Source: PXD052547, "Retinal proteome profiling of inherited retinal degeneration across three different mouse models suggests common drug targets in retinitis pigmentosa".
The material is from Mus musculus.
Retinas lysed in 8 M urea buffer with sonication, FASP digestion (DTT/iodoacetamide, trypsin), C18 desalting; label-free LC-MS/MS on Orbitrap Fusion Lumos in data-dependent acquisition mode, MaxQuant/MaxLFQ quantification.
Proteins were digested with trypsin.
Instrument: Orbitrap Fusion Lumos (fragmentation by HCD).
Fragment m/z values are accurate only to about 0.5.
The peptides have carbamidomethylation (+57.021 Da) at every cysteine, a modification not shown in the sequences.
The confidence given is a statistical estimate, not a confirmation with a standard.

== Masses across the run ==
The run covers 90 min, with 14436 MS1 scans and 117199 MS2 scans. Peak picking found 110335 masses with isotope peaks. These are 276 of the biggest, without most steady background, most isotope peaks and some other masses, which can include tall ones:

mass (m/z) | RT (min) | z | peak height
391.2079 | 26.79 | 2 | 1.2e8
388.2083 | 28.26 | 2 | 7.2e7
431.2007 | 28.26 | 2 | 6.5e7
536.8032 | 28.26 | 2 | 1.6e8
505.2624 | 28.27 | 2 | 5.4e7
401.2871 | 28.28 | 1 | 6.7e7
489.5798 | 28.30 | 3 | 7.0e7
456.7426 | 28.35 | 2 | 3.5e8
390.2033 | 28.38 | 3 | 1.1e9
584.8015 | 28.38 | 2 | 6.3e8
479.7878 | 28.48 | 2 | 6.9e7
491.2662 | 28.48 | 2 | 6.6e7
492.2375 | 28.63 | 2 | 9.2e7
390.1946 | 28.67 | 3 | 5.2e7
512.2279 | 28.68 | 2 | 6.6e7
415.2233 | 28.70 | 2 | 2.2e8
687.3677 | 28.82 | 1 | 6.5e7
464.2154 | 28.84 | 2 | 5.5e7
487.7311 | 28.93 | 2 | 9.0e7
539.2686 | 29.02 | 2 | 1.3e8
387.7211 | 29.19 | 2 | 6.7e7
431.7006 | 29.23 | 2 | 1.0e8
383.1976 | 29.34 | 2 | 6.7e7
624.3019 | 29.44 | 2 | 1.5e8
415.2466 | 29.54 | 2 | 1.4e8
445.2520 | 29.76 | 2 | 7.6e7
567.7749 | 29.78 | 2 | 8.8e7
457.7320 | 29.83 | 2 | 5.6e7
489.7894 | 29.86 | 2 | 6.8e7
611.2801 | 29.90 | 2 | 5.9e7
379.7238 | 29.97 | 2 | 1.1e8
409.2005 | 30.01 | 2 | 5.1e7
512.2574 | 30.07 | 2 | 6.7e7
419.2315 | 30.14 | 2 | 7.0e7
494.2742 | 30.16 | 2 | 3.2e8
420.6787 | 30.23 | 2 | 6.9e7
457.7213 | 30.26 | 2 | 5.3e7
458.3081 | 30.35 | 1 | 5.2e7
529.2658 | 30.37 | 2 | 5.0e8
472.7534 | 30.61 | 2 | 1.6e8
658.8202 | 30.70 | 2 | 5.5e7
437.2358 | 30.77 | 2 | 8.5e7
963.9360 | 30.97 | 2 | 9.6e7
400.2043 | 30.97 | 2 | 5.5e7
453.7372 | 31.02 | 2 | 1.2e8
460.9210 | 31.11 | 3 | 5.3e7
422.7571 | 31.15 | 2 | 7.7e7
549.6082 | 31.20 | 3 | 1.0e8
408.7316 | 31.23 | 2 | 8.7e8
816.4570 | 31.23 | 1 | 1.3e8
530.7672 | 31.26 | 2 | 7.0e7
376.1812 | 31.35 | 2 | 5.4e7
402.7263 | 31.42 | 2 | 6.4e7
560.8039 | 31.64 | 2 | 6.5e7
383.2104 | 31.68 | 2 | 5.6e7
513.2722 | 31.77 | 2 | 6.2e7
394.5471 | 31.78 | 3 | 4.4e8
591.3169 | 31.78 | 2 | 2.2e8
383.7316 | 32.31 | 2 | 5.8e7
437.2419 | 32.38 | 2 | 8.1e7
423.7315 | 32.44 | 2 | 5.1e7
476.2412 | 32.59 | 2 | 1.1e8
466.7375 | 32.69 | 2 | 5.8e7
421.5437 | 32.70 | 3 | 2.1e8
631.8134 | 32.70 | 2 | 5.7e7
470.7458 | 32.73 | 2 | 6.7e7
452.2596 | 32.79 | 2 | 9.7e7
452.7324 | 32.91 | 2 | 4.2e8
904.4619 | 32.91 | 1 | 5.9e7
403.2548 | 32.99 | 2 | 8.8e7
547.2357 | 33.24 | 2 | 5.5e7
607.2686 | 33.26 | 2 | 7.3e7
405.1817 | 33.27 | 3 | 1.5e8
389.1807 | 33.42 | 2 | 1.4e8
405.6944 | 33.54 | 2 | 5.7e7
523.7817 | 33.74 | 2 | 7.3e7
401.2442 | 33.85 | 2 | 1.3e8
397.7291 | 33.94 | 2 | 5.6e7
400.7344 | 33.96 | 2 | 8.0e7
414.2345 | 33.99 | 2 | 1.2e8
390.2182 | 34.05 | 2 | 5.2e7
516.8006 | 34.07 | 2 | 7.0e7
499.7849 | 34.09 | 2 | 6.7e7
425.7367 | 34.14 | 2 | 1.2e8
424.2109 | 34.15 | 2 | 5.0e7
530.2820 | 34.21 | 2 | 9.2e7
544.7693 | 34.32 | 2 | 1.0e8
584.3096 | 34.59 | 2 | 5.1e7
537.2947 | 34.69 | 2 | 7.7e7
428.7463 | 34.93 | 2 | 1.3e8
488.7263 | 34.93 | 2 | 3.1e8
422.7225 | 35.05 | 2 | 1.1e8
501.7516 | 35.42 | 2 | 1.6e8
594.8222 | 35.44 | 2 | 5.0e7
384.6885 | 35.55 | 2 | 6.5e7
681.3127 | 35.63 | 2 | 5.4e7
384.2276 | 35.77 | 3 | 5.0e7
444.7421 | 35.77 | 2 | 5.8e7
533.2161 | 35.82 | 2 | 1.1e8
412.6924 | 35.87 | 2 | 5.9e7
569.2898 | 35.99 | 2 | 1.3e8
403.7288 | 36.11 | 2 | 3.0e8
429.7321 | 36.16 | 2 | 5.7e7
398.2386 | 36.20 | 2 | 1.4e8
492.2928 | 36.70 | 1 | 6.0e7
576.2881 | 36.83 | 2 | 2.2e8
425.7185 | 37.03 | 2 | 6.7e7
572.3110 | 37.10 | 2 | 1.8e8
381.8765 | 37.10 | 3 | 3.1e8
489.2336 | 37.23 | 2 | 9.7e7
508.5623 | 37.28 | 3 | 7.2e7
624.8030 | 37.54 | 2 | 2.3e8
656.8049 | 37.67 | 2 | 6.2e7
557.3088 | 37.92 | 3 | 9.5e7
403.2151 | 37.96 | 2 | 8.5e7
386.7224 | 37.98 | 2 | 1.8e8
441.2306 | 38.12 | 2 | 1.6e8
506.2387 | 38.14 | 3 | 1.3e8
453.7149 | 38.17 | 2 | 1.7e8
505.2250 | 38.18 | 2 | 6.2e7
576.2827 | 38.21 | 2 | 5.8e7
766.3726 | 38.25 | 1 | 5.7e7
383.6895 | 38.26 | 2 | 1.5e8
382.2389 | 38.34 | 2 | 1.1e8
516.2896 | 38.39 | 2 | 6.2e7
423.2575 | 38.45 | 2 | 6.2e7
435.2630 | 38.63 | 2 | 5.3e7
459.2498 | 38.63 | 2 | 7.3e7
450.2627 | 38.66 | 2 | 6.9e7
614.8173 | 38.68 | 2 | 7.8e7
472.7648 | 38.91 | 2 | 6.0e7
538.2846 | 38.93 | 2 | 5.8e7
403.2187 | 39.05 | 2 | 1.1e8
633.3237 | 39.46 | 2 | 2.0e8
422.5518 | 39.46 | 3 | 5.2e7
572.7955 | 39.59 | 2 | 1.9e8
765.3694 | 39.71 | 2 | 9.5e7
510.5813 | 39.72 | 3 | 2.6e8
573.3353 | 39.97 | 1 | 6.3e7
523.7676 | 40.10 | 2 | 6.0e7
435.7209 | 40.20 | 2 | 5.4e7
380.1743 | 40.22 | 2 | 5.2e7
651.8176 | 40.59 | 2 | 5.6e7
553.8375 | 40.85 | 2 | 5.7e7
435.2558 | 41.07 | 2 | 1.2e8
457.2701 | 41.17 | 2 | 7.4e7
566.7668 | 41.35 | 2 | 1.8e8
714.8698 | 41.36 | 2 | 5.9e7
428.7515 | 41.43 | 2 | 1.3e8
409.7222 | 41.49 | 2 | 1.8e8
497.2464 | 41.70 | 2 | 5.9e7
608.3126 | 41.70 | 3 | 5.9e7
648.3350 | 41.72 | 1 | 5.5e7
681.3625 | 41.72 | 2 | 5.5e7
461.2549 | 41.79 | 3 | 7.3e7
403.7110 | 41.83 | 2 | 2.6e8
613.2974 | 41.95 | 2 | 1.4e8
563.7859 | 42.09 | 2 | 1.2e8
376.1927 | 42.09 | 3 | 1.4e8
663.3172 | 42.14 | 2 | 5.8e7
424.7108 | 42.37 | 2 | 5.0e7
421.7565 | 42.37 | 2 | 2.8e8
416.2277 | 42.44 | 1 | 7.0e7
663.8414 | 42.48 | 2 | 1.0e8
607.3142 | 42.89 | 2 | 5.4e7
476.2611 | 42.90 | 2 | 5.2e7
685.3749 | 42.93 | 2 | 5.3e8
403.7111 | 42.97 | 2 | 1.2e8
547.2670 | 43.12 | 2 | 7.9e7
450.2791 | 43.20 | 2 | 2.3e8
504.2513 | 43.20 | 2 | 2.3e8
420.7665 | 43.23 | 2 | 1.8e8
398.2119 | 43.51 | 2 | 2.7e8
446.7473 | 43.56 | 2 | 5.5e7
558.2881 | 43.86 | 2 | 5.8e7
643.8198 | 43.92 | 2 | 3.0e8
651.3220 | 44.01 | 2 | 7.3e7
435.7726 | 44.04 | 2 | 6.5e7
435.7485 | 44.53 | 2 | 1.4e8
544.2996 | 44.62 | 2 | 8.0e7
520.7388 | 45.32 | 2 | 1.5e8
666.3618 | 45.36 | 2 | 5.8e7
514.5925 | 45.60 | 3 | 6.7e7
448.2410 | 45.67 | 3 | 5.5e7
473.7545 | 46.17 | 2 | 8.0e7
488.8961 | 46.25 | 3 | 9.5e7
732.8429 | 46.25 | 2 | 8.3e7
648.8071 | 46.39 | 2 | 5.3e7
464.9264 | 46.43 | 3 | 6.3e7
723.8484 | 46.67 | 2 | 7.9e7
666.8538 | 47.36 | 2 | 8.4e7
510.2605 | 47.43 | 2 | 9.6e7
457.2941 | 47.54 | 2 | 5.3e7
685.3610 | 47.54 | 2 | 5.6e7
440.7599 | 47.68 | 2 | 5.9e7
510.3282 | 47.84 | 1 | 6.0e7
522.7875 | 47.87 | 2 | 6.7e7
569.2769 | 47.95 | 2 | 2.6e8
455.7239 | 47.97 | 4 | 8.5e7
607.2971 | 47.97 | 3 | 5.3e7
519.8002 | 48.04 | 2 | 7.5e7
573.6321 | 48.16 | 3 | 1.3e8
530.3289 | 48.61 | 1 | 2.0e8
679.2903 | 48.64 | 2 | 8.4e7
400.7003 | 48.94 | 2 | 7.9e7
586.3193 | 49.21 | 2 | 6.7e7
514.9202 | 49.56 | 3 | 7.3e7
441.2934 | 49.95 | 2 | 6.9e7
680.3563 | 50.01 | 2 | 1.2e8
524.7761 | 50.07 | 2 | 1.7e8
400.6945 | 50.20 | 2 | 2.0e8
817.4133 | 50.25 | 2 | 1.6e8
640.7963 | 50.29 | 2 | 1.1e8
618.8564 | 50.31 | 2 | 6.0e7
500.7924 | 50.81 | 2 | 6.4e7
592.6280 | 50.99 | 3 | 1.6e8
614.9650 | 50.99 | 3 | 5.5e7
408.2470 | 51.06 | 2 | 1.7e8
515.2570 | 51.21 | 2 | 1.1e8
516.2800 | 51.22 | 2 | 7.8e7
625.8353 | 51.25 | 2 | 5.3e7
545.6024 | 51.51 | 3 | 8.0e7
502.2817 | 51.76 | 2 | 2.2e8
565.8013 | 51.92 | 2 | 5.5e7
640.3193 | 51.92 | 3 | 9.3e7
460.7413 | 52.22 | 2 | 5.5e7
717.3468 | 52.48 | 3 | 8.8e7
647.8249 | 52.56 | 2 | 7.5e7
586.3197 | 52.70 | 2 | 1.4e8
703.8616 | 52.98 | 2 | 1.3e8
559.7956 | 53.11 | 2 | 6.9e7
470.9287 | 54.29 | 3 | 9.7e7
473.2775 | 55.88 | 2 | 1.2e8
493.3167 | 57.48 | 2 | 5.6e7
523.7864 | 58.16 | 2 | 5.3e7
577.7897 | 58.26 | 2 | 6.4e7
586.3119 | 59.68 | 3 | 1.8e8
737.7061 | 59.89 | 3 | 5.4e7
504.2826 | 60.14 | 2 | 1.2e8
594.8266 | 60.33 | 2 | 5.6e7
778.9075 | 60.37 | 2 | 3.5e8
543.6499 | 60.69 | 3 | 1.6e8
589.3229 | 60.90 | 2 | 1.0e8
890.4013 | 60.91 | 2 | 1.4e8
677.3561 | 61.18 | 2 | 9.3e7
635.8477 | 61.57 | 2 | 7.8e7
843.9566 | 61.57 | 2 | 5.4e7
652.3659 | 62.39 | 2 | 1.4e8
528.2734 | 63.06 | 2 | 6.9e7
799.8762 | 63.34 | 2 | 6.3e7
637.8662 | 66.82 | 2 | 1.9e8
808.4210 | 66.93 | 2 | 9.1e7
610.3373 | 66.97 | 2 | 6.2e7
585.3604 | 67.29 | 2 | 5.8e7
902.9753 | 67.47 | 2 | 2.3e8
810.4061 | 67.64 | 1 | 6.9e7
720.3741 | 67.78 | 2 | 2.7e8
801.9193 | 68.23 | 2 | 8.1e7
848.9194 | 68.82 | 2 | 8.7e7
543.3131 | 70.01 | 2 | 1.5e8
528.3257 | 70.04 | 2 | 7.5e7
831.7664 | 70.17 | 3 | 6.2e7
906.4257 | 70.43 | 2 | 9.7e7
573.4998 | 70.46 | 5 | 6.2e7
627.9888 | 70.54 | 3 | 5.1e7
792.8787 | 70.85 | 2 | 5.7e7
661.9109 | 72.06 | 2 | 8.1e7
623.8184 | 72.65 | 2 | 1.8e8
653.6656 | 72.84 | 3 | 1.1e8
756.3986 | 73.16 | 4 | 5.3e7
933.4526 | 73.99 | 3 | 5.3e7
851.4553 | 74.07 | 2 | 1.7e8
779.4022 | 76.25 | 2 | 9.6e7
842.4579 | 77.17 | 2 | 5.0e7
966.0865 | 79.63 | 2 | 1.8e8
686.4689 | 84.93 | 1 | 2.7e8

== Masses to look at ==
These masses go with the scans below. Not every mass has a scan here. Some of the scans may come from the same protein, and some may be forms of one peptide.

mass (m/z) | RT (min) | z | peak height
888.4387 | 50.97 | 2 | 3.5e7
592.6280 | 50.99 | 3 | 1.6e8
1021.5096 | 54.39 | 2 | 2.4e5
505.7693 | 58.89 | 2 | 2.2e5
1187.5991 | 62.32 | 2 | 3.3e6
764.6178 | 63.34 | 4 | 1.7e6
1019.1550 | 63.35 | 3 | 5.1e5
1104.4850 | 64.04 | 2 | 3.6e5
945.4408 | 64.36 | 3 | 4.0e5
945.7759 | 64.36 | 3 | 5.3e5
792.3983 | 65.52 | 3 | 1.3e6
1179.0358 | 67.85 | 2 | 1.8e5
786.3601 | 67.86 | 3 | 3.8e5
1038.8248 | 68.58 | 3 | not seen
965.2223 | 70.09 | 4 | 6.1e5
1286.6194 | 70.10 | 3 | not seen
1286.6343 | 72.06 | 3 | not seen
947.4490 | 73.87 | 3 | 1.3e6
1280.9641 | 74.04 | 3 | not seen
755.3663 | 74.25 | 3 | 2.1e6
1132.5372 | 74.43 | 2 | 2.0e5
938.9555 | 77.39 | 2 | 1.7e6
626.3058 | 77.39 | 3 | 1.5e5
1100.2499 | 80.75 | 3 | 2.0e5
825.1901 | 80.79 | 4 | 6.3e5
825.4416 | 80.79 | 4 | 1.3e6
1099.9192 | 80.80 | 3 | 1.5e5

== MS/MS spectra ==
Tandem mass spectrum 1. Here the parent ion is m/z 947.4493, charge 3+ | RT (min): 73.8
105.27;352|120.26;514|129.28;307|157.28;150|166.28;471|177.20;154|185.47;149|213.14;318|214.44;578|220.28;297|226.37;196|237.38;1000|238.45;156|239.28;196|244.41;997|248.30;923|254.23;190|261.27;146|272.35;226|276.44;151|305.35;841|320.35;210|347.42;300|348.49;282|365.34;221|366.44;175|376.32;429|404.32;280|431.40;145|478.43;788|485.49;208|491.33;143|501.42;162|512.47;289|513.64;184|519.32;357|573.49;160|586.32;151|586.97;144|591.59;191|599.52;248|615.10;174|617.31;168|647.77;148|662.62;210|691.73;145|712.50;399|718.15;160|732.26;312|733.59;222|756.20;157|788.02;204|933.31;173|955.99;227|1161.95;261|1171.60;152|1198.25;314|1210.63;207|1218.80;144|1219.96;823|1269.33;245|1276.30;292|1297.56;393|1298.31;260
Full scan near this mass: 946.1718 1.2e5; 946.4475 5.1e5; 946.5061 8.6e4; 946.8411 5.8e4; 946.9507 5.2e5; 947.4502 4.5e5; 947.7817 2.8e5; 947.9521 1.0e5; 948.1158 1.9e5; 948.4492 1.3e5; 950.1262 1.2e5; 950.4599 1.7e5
Sequence: SCGVDFEVK(carb)AFASDITDPEEDKIPK (35%); or other (65%)
Source protein: S-arrestin (Sag, P20443), if the peptide is right
Peaks accounted for: imm F 120.26, y1-H2O 129.28, a2 220.28, y2-H2O 226.37, y2 244.41, b2 248.30, b3 305.35, b4 404.32, y8²⁺ 478.43, y4 485.49, b5-H2O 501.42, b5 519.32, y12-H2O²⁺ 691.73, b13-H2O²⁺ or y6-NH3 712.50, y20²⁺ 1161.95, y10 1171.60, y23²⁺ 1297.56

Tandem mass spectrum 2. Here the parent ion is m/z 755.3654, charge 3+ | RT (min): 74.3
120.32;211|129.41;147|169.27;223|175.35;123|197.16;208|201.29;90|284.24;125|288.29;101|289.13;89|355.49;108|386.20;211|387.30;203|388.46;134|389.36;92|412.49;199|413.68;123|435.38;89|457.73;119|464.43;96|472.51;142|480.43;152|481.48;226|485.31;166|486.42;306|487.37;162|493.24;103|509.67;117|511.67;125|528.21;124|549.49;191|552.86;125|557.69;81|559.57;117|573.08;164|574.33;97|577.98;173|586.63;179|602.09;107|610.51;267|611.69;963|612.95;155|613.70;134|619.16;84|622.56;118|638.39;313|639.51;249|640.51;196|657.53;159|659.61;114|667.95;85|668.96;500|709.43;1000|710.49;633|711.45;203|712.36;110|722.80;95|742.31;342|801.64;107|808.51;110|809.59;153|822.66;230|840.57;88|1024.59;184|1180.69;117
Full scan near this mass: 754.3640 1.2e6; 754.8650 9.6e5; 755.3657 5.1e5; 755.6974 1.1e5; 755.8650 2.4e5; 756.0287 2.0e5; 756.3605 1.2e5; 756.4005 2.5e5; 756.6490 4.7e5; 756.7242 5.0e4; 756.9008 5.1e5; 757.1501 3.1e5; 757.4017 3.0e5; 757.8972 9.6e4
Sequence: KYDADSSGFISAAELCNFLR (90%)
Source protein: Secretagogin (Scgn, Q91WD9)
Peaks accounted for: imm F 120.32, y1 175.35, y2 288.29, y5²⁺ 355.49, y3 435.38, b9²⁺ 486.42, y4 549.49, b11²⁺ 586.63, b12-H2O²⁺ 612.95, y11-H2O²⁺ 638.39, b13²⁺ 657.53, y5 709.43, y6 822.66, y10 1180.69

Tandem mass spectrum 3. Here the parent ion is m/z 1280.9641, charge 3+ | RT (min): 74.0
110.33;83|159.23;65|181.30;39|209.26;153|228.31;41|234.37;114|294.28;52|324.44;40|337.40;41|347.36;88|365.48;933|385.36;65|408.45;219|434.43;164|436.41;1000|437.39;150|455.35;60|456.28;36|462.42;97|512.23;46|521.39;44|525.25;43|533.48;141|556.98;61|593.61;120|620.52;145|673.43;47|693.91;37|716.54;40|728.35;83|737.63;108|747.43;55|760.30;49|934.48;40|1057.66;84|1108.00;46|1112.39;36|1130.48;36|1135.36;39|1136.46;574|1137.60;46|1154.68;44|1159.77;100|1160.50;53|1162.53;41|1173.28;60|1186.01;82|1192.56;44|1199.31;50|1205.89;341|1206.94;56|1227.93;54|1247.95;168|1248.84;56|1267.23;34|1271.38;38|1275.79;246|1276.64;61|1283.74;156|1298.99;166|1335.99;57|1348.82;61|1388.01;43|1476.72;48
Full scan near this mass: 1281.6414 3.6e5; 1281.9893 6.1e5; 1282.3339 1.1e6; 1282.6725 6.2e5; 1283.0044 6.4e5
Sequence: VQHAPPEMGPQPSAEASWQFFMSDKPLNLSVSLSK (90%)
Source protein: S-arrestin (Sag, P20443)
Peaks accounted for: imm H 110.33, imm W 159.23, b2 228.31, y2 234.37, a3 337.40, y3 347.36, b3 365.48, a4 408.45, y4 434.43, b4 436.41, b4 M+1 437.39, y5 or b5 533.48, y11²⁺ 593.61, y6 620.52, y7-NH3 716.54, y14²⁺ 760.30, y10 1057.66, y19²⁺ 1108.00, b11-H2O 1154.68, y32³⁺ or b32-H2O³⁺ 1159.77, y11 1186.01, b22²⁺ 1227.93, b23²⁺ 1271.38, y13 1388.01

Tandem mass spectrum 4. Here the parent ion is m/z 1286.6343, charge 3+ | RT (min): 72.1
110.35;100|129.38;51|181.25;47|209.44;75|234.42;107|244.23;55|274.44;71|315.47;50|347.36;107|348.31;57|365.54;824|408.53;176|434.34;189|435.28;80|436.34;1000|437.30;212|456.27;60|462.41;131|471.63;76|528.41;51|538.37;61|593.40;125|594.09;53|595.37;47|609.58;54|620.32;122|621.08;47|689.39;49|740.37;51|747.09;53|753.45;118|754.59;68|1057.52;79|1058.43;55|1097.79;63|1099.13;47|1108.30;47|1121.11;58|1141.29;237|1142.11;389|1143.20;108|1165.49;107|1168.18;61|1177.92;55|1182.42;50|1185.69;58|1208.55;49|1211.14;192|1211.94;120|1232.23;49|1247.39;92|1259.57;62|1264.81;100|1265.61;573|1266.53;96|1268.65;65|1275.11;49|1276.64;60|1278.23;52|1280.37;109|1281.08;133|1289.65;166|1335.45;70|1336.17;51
Sequence: VQHAPPEM(ox)GPQPSAEASWQFFMSDKPLNLSVSLSK selected as M+1 (75%); or VQHAPPEMGPQPSAEASWQFFM(ox)SDKPLNLSVSLSK selected as M+1 (10%); or other (15%)
Localization is not certain.
Source protein: S-arrestin (Sag, P20443)
Peaks accounted for, taking the likeliest candidate: imm H 110.35, y2 234.42, y3 347.36, b3 365.54, y4 434.34, b4 436.34, b4 M+1 437.30, y11²⁺ 593.40, y6 620.32, y31³⁺ 1141.29, b31³⁺ 1142.11, y11 1185.69, b12-NH3 1268.65, parent-H2O³⁺ 1280.37, y24²⁺ 1335.45

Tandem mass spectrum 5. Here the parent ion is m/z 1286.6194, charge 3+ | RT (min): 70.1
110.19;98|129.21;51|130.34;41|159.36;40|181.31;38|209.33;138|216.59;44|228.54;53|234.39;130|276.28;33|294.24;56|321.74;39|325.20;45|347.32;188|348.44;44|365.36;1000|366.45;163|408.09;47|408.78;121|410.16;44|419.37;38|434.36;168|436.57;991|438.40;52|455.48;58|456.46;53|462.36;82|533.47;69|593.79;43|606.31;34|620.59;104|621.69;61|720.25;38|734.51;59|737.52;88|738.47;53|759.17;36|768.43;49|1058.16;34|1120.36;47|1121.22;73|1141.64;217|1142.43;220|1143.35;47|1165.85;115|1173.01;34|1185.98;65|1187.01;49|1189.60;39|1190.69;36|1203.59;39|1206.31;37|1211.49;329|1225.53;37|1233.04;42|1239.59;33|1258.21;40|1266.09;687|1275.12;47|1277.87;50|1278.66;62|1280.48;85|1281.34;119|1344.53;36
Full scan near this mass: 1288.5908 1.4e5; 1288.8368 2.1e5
Sequence: VQHAPPEMGPQPSAEASWQFFM(ox)SDKPLN(deam)LSVSLSK (40%); or VQHAPPEM(ox)GPQPSAEASWQFFMSDKPLN(deam)LSVSLSK (20%); or other (40%)
Localization is not certain.
Source protein: S-arrestin (Sag, P20443), if the peptide is right
Peaks accounted for, taking the likeliest candidate: imm H 110.19, y1-H2O 129.21, imm W 159.36, y2 234.39, y3 347.32, b3 365.36, b3 M+1 366.45, b4-NH3 419.37, y4 434.36, b4 436.57, y6 620.59

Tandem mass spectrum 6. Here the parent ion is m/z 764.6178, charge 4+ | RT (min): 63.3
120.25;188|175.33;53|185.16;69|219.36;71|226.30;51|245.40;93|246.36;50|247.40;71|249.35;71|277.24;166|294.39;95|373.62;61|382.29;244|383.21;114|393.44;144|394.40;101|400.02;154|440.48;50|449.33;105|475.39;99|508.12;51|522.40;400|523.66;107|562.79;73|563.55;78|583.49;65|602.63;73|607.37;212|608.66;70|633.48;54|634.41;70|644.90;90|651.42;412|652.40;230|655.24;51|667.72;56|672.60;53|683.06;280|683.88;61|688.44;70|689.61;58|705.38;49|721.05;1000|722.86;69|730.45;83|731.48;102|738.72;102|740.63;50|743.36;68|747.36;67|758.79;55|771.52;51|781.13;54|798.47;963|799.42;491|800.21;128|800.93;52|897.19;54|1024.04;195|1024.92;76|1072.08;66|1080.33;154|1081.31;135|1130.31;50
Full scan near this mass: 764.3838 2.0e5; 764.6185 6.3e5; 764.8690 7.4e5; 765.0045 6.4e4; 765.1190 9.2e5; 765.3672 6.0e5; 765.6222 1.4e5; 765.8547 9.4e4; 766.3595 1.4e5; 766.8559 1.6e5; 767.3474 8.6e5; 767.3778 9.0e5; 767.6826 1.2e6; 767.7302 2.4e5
Sequence: LMHPQPEDPAKESVQDENLVFEEFAR (99%)
Source protein: S-arrestin (Sag, P20443)
Peaks accounted for: imm F 120.25, y1 175.33, b3 382.29, y3 393.44, y6²⁺ 400.02, y7²⁺ 449.33, y4 522.40, b9²⁺ 523.66, b5 607.37, y5-H2O 633.48, y5-NH3 634.41, b17³⁺ 644.90, y5 651.42, y5 M+1 652.40, b18³⁺ 683.06, b14-H2O²⁺ 771.52, y6 798.47, y6 M+1 799.42, b19²⁺ 1080.33

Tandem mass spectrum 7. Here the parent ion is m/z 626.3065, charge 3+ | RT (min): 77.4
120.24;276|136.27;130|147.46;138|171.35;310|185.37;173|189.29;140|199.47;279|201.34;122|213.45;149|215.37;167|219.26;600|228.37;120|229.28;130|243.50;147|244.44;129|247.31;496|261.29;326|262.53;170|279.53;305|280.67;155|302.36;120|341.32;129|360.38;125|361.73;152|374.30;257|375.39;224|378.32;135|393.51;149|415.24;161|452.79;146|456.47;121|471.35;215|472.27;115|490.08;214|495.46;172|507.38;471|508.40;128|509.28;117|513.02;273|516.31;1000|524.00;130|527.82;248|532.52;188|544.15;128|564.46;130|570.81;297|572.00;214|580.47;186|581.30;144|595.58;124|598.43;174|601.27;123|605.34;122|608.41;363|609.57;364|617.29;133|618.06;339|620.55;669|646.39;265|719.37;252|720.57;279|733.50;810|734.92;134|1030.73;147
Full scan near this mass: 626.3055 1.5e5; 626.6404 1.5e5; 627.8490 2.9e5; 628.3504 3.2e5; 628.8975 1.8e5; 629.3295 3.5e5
Sequence: DMMELVQPSISGVDLDK (99%)
Source protein: Secretagogin (Scgn, Q91WD9)
Peaks accounted for: a2 219.26, b2-H2O 229.28, b2 247.31, b3 378.32, b4 507.38, b4 M+1 508.40, y6 646.39, b6 719.37, y7 733.50, y10 1030.73

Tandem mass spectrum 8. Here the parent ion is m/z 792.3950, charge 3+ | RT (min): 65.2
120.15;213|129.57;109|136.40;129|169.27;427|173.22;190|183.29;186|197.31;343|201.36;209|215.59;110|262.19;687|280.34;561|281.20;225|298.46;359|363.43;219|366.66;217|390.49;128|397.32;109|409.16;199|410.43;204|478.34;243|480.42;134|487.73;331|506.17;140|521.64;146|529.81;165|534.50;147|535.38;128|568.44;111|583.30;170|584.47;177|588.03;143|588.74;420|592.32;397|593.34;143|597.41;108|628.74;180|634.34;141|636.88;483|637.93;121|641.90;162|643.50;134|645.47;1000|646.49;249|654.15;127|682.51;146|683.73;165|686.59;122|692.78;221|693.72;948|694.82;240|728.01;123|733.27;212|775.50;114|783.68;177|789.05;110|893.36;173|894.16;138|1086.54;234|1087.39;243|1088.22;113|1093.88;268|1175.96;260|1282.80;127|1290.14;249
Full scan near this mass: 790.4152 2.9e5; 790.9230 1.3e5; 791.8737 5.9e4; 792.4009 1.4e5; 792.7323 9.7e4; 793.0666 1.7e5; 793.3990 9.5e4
Sequence: EIYFHGEPIPVTVTVTNN(deam)TDK (75%); or EIYFHGEPIPVTVTVTN(deam)NTDK (10%); or other (15%)
Localization is not certain.
Source protein: S-arrestin (Sag, P20443)
Peaks accounted for, taking the likeliest candidate: imm F 120.15, imm Y 136.40, y2 262.19, y3 363.43, y4 478.34, y5 592.32, y5 M+1 593.34, b11²⁺ 641.90, y12²⁺ 645.47, b12-H2O²⁺ 683.73, b12²⁺ 692.78, y6 693.72, y6 M+1 694.82, b13-H2O²⁺ 733.27, y7-NH3 775.50, b14-H2O²⁺ 783.68, b9 1086.54, y10 1093.88, b11 1282.80

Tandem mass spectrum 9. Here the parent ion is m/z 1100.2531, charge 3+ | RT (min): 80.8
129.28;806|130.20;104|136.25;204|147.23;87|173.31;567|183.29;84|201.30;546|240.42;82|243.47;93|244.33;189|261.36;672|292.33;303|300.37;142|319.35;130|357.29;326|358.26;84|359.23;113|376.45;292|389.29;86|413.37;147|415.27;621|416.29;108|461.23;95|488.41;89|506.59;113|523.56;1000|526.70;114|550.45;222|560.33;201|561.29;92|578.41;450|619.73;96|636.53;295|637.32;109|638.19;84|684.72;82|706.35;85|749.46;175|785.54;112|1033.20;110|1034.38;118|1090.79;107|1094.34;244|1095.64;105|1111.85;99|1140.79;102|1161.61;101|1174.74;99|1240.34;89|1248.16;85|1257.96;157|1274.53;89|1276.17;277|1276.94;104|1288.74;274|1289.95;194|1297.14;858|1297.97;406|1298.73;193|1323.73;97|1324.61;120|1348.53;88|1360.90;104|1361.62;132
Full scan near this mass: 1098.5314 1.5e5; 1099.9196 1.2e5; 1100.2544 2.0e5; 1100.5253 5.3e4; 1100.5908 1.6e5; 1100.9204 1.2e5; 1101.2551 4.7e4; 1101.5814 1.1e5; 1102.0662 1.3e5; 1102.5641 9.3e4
Sequence: SIVDYKPSLDLLEQQHQLIQEALIFDNK selected as M+1 (75%); or SIVDYKPSLDLLEQQHQ(deam)LIQEALIFDNK (5%); or other (20%)
Source protein: Alpha-actinin-4 (Actn4, P57780), if the peptide is right
Peaks accounted for, taking the likeliest candidate: y1-H2O 129.28, imm Y 136.25, y1 147.23, a2 173.31, b2-H2O 183.29, b2 201.30, y2-NH3 244.33, y2 261.36, b3 300.37, y3-NH3 359.23, y3 376.45, b4 415.27, b4 M+1 416.29, y4 523.56, a5 550.45, b5 578.41, y5 636.53, b6 706.35, y6 749.46, y17²⁺ 1034.38, y18²⁺ or a10 1090.79, parent-H2O³⁺ 1094.34, y22²⁺ 1297.14, y23²⁺ 1360.90

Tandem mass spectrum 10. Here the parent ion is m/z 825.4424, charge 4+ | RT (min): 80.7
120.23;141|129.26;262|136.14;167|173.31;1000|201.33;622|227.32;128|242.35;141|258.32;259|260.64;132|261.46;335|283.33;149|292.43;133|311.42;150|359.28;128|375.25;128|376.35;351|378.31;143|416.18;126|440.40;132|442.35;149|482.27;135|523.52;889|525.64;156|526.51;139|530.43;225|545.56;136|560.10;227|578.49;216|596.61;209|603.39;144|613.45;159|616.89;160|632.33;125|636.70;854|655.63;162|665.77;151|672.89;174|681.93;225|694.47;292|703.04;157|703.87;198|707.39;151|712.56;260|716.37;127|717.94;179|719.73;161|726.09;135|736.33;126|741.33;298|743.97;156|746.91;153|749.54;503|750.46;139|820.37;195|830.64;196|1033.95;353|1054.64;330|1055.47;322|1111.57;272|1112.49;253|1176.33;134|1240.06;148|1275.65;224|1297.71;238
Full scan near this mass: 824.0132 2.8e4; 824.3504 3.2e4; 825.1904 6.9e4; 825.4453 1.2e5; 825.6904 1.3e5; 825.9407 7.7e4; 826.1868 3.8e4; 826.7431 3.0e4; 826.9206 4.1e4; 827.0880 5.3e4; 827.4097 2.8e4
Sequence: SIVDYKPSLDLLEQQHQLIQEALIFDNK selected as M+1 (85%); or other (15%)
Source protein: Alpha-actinin-4 (Actn4, P57780)
Peaks accounted for: imm F 120.23, y1-H2O 129.26, imm Y 136.14, a2 173.31, b2 201.33, y2 261.46, y3-NH3 359.28, y3 376.35, y4 523.52, b10²⁺ 560.10, b5 578.49, y5 636.70, y6 749.54, y6 M+1 750.46, b18²⁺ 1054.64, b19²⁺ 1111.57, b21²⁺ 1240.06, b22²⁺ 1275.65

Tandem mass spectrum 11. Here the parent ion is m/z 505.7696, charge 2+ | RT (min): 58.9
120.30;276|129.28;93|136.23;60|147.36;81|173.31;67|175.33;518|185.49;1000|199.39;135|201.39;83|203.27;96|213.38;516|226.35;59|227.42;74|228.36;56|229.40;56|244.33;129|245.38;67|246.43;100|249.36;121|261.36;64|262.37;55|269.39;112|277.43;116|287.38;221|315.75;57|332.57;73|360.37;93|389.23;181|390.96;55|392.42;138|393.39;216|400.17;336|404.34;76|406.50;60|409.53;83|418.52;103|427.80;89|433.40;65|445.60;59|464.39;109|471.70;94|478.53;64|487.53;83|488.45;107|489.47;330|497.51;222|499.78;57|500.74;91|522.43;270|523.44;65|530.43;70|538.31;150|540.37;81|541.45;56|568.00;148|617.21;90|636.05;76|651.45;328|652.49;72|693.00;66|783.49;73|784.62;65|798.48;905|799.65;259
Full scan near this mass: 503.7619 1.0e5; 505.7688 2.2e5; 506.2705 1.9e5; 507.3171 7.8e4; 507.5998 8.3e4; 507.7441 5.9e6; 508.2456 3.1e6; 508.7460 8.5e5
Relative to scan 6, this peptide measures about 2044.92 Da lighter. Recurring here: scan 6's y1, y3, y4, y5, y6 and y6²⁺.
Sequence: LVFEEFAR (99%)
Source protein: S-arrestin (Sag, P20443)
Peaks accounted for: imm F 120.30, y1 175.33, a2 185.49, b2 213.38, y2 246.43, b3 360.37, y3 393.39, y6²⁺ 400.17, b4 489.47, y4 522.43, y4 M+1 523.44, y5 651.45, y5 M+1 652.49, y6 798.48, y6 M+1 799.65

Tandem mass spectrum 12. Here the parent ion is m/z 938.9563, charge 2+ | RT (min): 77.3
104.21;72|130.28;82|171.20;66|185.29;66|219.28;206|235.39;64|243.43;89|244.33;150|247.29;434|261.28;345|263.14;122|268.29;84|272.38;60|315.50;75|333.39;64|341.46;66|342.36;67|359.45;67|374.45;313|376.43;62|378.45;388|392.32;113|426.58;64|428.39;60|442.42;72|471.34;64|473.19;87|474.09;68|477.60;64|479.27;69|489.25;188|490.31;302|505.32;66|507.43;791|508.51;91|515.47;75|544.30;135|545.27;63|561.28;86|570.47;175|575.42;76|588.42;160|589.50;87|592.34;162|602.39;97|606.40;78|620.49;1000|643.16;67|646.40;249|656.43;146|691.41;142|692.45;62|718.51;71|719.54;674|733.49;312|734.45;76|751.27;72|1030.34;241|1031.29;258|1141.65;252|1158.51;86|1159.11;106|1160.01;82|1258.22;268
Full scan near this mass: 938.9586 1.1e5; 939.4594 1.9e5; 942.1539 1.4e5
Same neutral mass as scan 7, in a different charge state and at about the same time. Recurring here: that scan's b2, b3, b4, b6, y6 and y7.
Sequence: DMMELVQPSISGVDLDK (99%)
Source protein: Secretagogin (Scgn, Q91WD9)
Peaks accounted for: imm M 104.21, y1-NH3 130.28, a2 219.28, y2-H2O 244.33, b2 247.29, b3 378.45, a4 479.27, b4-H2O 489.25, y4 490.31, b4 507.43, b4 M+1 508.51, a5 592.34, b5-H2O 602.39, b5 620.49, y6 646.40, a6 691.41, b6 719.54, y7 733.49, y7 M+1 734.45, y11-NH3 1141.65, y11 1158.51

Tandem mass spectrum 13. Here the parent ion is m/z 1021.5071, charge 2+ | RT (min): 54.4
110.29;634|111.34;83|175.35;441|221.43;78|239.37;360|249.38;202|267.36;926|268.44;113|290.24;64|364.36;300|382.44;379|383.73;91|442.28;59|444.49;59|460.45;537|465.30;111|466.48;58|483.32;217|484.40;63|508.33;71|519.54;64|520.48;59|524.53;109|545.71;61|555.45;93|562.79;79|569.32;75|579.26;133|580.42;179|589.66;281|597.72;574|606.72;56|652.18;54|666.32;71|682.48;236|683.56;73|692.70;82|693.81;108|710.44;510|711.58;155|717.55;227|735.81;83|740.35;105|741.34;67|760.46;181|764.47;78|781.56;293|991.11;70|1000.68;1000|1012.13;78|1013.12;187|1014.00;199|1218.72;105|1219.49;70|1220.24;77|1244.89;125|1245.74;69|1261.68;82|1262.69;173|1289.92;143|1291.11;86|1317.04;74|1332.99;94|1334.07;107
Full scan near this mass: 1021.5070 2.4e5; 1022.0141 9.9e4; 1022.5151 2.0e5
Sequence: HEDTNLASSTIIK(carb)EGIDR (80%); or other (20%)
Source protein: S-arrestin (Sag, P20443), if the peptide is right
Peaks accounted for: y1 175.35, a2 239.37, b2-H2O 249.38, b2 267.36, y2 290.24, b3-H2O 364.36, b3 382.44, y4 460.45, b4-H2O 465.30, b4 483.32, b4 M+1 484.40, a5 569.32, b5-H2O or y10-H2O²⁺ 579.26, b5-NH3 580.42, y5 589.66, b5 597.72, a6 682.48, b6-H2O 692.70, b6 710.44, b6 M+1 711.58, y6 760.46, b7-NH3 764.47, b7 781.56, y11-NH3 1244.89, y11-NH3 M+1 1245.74, y11 1261.68, y12 1332.99

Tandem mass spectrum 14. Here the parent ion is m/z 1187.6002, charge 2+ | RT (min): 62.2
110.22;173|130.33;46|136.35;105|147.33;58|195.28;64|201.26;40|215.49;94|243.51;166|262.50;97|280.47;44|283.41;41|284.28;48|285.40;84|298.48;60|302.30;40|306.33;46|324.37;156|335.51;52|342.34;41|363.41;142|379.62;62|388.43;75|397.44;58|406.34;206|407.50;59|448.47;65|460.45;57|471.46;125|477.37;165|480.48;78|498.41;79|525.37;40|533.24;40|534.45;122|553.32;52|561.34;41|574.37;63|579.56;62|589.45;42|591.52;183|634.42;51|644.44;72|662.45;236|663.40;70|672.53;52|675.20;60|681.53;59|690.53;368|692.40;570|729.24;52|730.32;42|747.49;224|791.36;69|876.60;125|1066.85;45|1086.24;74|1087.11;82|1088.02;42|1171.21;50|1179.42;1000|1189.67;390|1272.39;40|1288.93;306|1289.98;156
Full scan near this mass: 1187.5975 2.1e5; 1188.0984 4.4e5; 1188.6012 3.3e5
Sequence: EIYFHGEPIPVTVTVTNNTDK (99%)
Source protein: S-arrestin (Sag, P20443)
Peaks accounted for: imm H 110.22, y1-NH3 130.33, imm Y 136.35, y1 147.33, a2 215.49, b2 243.51, y2 262.50, y3 363.41, b3-H2O 388.43, b3 406.34, b3 M+1 407.50, y4-NH3 460.45, y4 477.37, a4 525.37, b4 553.32, y5-NH3 574.37, y5 591.52, a5 662.45, b5-H2O 672.53, b5 690.53, y6 692.40, b6 747.49, b7 876.60, y19²⁺ 1066.85, y12 1288.93, y12 M+1 1289.98

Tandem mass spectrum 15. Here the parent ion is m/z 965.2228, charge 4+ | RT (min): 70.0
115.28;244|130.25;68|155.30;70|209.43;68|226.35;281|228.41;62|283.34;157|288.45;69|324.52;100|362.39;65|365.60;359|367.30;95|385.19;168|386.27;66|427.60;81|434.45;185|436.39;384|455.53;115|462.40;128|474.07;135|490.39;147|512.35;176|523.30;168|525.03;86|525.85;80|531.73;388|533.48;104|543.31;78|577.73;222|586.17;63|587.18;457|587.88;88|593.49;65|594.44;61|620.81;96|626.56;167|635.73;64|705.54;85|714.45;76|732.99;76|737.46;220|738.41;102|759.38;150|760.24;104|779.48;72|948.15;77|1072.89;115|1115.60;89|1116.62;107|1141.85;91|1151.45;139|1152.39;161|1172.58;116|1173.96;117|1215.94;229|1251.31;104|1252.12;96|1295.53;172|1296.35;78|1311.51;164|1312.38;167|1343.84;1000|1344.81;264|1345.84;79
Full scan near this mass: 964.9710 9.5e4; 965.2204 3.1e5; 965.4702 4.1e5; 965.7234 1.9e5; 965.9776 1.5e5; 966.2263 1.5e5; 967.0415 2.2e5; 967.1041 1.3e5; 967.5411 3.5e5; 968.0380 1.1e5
Sequence: VQHAPPEMGPQPSAEASWQFFM(ox)SDKPLNLSVSLSK selected as M+1 (50%); or VQHAPPEMGPQPSAEASWQFFM(ox)SDKPLN(deam)LSVSLSK (15%); or VQHAPPEMGPQPSAEASWQ(deam)FFM(ox)SDKPLNLSVSLSK (15%); or other (20%)
Source protein: S-arrestin (Sag, P20443), if the peptide is right
Peaks accounted for, taking the likeliest candidate: y1-NH3 130.25, b2 228.41, b3 365.60, y7²⁺ 367.30, y4 434.45, b4 436.39, y5 or b5 533.48, b11²⁺ 587.18, y11²⁺ 593.49, b12²⁺ 635.73, b14²⁺ 714.45, b7 759.38, y19²⁺ 1115.60, y20²⁺ 1151.45, b11 1172.58, y21²⁺ 1215.94, y22²⁺ 1251.31

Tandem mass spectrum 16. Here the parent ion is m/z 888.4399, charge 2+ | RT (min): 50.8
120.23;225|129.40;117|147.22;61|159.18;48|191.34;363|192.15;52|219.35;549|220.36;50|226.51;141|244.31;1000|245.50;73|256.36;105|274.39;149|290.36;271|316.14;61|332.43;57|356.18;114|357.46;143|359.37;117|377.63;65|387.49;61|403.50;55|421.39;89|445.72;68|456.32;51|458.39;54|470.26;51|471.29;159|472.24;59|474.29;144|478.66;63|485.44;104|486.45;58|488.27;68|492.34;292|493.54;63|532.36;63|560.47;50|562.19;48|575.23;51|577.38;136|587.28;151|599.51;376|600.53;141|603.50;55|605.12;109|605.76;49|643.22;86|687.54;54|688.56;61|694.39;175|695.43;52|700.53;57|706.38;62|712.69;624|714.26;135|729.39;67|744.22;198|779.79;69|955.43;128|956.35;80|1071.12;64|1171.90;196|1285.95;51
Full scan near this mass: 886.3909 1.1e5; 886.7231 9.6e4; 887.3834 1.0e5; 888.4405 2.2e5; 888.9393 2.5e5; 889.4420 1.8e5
Sequence: AFASDITDPEEDKIPK (99%)
Source protein: S-arrestin (Sag, P20443)
Peaks accounted for: imm F 120.23, y1 147.22, a2 191.34, b2 219.35, y2 244.31, b3 290.36, y3 357.46, b4-H2O 359.37, b5-H2O 474.29, y8²⁺ 478.66, y4 485.44, b5 492.34, a6 577.38, b6-H2O 587.28, y11²⁺ 643.22, b7-H2O 688.56, y12²⁺ 700.53, b7 706.38, y6 729.39, y13²⁺ 744.22, y14²⁺ 779.79, y8 955.43, y8 M+1 956.35, y10 1171.90

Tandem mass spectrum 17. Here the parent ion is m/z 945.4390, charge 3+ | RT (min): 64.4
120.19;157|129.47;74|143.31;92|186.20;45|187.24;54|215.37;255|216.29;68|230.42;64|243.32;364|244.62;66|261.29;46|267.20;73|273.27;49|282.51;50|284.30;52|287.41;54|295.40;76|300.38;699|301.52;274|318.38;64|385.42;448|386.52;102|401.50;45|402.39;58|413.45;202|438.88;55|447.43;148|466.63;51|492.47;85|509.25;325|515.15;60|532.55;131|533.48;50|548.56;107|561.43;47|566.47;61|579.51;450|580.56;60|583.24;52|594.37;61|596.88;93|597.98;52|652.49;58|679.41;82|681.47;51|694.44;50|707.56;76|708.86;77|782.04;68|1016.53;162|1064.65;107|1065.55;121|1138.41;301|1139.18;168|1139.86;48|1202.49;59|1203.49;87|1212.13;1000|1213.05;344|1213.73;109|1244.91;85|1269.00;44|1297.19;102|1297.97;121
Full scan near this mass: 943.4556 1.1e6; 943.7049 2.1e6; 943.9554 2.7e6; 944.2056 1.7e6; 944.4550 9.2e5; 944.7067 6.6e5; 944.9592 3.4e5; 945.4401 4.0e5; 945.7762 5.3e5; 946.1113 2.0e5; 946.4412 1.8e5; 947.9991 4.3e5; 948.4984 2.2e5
Sequence: LEGIFFSCSTEFNTGKPPQDSPYGR (90%)
Source protein: Phytanoyl-CoA hydroxylase-interacting protein-like (Phyhipl, Q8BGT8)
Peaks accounted for: imm F 120.19, a2 or y2-NH3 215.37, b2 243.32, b3 300.38, a4 385.42, b4 413.45, y4 492.47, a5 532.55, y5-H2O 561.43, y5 579.51, y5 M+1 580.56, y6 694.44, b6 707.56, y9 1016.53, y19²⁺ 1064.65, y20²⁺ 1138.41

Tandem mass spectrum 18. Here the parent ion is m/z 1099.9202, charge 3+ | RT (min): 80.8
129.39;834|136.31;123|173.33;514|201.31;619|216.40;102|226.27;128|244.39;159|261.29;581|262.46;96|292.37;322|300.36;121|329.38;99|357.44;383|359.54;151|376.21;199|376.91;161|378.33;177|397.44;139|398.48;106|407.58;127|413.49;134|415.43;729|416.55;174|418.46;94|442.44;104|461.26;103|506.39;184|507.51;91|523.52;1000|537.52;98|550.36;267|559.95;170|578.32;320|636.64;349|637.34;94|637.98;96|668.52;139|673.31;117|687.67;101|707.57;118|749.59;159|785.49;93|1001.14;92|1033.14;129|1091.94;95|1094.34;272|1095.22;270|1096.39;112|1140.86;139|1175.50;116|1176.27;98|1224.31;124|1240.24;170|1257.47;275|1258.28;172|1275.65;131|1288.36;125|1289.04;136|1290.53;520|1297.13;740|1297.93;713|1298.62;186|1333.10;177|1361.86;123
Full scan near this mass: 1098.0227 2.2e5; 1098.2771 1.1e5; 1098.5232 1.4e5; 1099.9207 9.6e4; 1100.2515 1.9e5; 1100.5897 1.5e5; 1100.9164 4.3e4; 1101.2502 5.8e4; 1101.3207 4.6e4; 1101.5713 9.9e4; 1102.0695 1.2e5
Sequence: SIVDYKPSLDLLEQQHQLIQEALIFDNK (90%)
Source protein: Alpha-actinin-4 (Actn4, P57780)
Peaks accounted for: y1-H2O 129.39, imm Y 136.31, a2 173.33, b2 201.31, y2-NH3 244.39, y2 261.29, b3 300.36, y3 376.21, b4-H2O 397.44, b4 415.43, b4 M+1 416.55, y4-NH3 506.39, y4 523.52, b10²⁺ 559.95, b5 578.32, y5 636.64, b12²⁺ 673.31, y6 749.59, parent-H2O³⁺ 1094.34, b20²⁺ 1175.50, b22²⁺ 1275.65, y22²⁺ 1297.13

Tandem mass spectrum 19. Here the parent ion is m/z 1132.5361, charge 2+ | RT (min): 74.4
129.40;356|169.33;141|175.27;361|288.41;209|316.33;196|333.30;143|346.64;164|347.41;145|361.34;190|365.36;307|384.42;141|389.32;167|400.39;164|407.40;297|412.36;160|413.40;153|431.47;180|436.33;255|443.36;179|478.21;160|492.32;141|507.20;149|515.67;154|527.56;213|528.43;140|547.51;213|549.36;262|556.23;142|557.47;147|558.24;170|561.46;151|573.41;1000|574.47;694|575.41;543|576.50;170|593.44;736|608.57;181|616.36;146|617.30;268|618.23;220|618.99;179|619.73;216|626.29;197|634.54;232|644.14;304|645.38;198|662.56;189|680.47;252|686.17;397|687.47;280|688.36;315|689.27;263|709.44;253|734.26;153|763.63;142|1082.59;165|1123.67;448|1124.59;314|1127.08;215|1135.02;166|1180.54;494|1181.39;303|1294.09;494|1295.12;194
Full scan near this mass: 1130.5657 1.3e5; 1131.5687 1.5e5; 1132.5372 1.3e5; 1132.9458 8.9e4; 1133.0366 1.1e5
The same neutral mass as scan 2, at another charge and at about the same time. The peaks in common include that scan's y1, y2, y4, y5 and y10.
Sequence: KYDADSSGFISAAELCNFLR (99%)
Source protein: Secretagogin (Scgn, Q91WD9)
Peaks accounted for: y1 175.27, y2 288.41, b3-H2O 389.32, b3 407.40, b4 478.21, y4 549.36, b5 593.44, b6-H2O 662.56, b6 680.47, y5 709.44, parent-H2O²⁺ 1123.67, y10 1180.54, y10 M+1 1181.39, y11 1294.09, y11 M+1 1295.12

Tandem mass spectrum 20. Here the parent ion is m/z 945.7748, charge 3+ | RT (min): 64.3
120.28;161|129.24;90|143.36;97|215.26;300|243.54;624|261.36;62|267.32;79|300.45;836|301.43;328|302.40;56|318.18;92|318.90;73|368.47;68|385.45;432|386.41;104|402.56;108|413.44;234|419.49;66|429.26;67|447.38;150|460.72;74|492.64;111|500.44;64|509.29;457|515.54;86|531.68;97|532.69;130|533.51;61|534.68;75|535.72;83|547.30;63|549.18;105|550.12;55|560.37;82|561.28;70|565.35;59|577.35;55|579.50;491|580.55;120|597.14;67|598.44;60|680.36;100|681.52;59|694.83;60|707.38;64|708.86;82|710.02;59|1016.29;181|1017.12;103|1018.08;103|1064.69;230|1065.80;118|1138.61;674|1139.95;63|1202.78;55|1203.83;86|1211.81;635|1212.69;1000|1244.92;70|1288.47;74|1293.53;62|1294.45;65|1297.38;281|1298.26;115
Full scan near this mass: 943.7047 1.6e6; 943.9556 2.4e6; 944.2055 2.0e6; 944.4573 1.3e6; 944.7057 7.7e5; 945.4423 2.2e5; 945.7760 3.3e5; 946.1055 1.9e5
Sequence: LEGIFFSCSTEFNTGKPPQ(deam)DSPYGR (30%); or LEGIFFSCSTEFN(deam)TGKPPQDSPYGR (5%); or other (65%)
Localization is not certain.
Source protein: Phytanoyl-CoA hydroxylase-interacting protein-like (Phyhipl, Q8BGT8), if the peptide is right
Peaks accounted for, taking the likeliest candidate: imm F 120.28, a2 or y2-NH3 215.26, b2 243.54, b3 300.45, a4 385.45, b4 413.44, y4 492.64, y9²⁺ 509.29, b5 560.37, y5 579.50, y5 M+1 580.55, y20²⁺ 1138.61, y11 1202.78, y23-H2O²⁺ 1288.47, y23²⁺ 1297.38

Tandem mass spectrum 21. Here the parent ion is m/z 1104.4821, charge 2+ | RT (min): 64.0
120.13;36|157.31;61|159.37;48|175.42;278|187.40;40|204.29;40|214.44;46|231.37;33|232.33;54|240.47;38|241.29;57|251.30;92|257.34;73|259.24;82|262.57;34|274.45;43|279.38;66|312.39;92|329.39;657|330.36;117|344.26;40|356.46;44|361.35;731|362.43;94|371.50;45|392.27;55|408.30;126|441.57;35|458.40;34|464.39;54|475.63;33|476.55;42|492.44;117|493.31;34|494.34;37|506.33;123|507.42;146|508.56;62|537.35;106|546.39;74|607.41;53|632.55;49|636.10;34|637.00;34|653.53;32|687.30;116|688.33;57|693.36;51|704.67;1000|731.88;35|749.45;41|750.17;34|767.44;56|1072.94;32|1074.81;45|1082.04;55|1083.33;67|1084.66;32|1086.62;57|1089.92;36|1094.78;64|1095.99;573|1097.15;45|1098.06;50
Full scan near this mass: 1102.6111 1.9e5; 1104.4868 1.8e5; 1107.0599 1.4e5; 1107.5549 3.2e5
Sequence: RGDYPDYQQWMGFSDSVR selected as M+1 (85%); or other (15%)
Source protein: Gamma-crystallin D (Crygd, P04342) (or a close relative)
Peaks accounted for: imm F 120.13, y1-H2O 157.31, imm W 159.37, y1 175.42, b2 214.44, y2-NH3 257.34, y2 274.45, b3-NH3 312.39, b3 329.39, y3 361.35, y3 M+1 362.43, y4-H2O 458.40, a4 464.39, y4 476.55, b4 492.44, b4 M+1 493.31, y5-NH3 546.39, b6-NH3 687.30, b6-NH3 M+1 688.33, b6 704.67, y7 767.44, y9 1084.66

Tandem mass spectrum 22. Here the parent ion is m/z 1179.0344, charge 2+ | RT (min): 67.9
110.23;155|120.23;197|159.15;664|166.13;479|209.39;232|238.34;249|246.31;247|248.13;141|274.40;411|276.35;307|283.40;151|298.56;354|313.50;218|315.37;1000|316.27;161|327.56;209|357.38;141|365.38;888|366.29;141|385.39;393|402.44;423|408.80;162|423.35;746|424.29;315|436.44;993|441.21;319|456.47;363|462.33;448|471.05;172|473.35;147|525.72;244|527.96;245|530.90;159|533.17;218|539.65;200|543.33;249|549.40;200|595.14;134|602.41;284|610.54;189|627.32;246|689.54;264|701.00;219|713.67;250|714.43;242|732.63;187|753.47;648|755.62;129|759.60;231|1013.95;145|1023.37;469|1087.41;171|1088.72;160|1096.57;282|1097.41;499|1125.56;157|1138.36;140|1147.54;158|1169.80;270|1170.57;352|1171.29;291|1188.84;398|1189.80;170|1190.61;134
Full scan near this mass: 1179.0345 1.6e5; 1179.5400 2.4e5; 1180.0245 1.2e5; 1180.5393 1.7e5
Sequence: VQHAPPEM(ox)GPQPSAEASWQFF (98%)
Source protein: S-arrestin (Sag, P20443)
Peaks accounted for: imm H 110.23, imm F 120.23, imm W 159.15, y1 166.13, y2 313.50, b3 365.38, b3 M+1 366.29, y3-H2O 423.35, b4 436.44, y3 441.21, b11²⁺ 595.14, a6 602.41, y4 627.32, b7 759.60, b19²⁺ 1023.37, y10 1169.80, b11 1188.84, b11 M+1 1189.80

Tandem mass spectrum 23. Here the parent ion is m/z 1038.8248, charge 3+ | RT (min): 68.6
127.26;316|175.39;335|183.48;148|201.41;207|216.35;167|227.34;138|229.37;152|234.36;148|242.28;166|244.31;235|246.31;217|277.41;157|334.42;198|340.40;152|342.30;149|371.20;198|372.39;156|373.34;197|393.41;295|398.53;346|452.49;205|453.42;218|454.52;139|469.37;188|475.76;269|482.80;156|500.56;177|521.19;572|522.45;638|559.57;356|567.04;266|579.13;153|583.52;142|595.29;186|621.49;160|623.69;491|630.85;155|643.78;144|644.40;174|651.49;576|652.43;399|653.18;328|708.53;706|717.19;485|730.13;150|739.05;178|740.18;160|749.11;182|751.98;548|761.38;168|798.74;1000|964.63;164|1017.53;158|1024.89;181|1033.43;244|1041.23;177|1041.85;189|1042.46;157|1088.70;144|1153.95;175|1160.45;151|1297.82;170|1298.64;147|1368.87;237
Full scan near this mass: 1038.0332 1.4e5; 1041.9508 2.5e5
Relative to scan 6, this peptide measures about 59.01 Da heavier. The peaks in common include scan 6's y1, y3, y4 and y5.
Sequence: LM(ox)HPQPEDPAK(carb)ESVQDENLVFEEFAR (85%); or other (15%)
Source protein: S-arrestin (Sag, P20443)
Peaks accounted for: y1 175.39, y2-NH3 229.37, y2 246.31, y3 393.41, b3 398.53, y4 522.45, b10²⁺ 567.04, b5 623.69, y5 651.49, b12²⁺ 717.19, y12²⁺ 749.11, y13²⁺ or y6 798.74, b8 964.63, y11 1368.87

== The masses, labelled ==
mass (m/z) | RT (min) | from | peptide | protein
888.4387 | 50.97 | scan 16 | AFASDITDPEEDKIPK | Sag
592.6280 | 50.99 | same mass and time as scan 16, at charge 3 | AFASDITDPEEDKIPK | Sag
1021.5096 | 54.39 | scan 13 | HEDTNLASSTIIK(carb)EGIDR (uncertain) | Sag, if the peptide is right
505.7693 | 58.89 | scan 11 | LVFEEFAR | Sag
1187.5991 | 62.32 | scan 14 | EIYFHGEPIPVTVTVTNNTDK | Sag
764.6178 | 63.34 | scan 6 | LMHPQPEDPAKESVQDENLVFEEFAR | Sag
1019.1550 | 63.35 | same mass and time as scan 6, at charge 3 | LMHPQPEDPAKESVQDENLVFEEFAR | Sag
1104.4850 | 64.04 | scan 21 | RGDYPDYQQWMGFSDSVR selected as M+1 | Crygd (or a close relative)
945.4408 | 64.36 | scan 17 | LEGIFFSCSTEFNTGKPPQDSPYGR | Phyhipl
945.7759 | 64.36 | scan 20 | LEGIFFSCSTEFNTGKPPQ(deam)DSPYGR (only a guess) | Phyhipl, if the peptide is right
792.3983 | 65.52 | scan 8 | EIYFHGEPIPVTVTVTNN(deam)TDK (site uncertain) | Sag
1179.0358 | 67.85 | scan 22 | VQHAPPEM(ox)GPQPSAEASWQFF | Sag
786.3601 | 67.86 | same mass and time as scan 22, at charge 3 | VQHAPPEM(ox)GPQPSAEASWQFF | Sag
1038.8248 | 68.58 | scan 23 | LM(ox)HPQPEDPAK(carb)ESVQDENLVFEEFAR | Sag
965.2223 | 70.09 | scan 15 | VQHAPPEMGPQPSAEASWQFFM(ox)SDKPLNLSVSLSK selected as M+1 (uncertain) | Sag, if the peptide is right
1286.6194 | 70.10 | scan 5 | VQHAPPEMGPQPSAEASWQFFM(ox)SDKPLN(deam)LSVSLSK (only a guess) | Sag, if the peptide is right
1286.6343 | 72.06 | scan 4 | VQHAPPEM(ox)GPQPSAEASWQFFMSDKPLNLSVSLSK selected as M+1 (site uncertain) | Sag
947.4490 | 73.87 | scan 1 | SCGVDFEVK(carb)AFASDITDPEEDKIPK (only a guess) | Sag, if the peptide is right
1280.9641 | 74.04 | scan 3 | VQHAPPEMGPQPSAEASWQFFMSDKPLNLSVSLSK | Sag
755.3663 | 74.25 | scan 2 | KYDADSSGFISAAELCNFLR | Scgn
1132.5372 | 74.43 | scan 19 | KYDADSSGFISAAELCNFLR | Scgn
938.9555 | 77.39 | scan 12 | DMMELVQPSISGVDLDK | Scgn
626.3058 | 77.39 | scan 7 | DMMELVQPSISGVDLDK | Scgn
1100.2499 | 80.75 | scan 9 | SIVDYKPSLDLLEQQHQLIQEALIFDNK selected as M+1 (uncertain) | Actn4, if the peptide is right
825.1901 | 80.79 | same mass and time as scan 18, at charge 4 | SIVDYKPSLDLLEQQHQLIQEALIFDNK | Actn4
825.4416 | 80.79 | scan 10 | SIVDYKPSLDLLEQQHQLIQEALIFDNK selected as M+1 | Actn4
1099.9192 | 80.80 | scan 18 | SIVDYKPSLDLLEQQHQLIQEALIFDNK | Actn4

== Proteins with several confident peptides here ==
- Scans 2, 7, 12 and 19: 2 peptides of Secretagogin (Scgn, Q91WD9). These scans cover residues 116-135 and 228-244 of its 276 residues.
- Scans 3, 4, 6, 8, 11, 14, 16, 22 and 23: 6 peptides of S-arrestin (Sag, P20443). These scans cover residues 152-167, 178-233 and 356-381 of its 403 residues. Scans 1, 5, 13 and 15 may belong here too.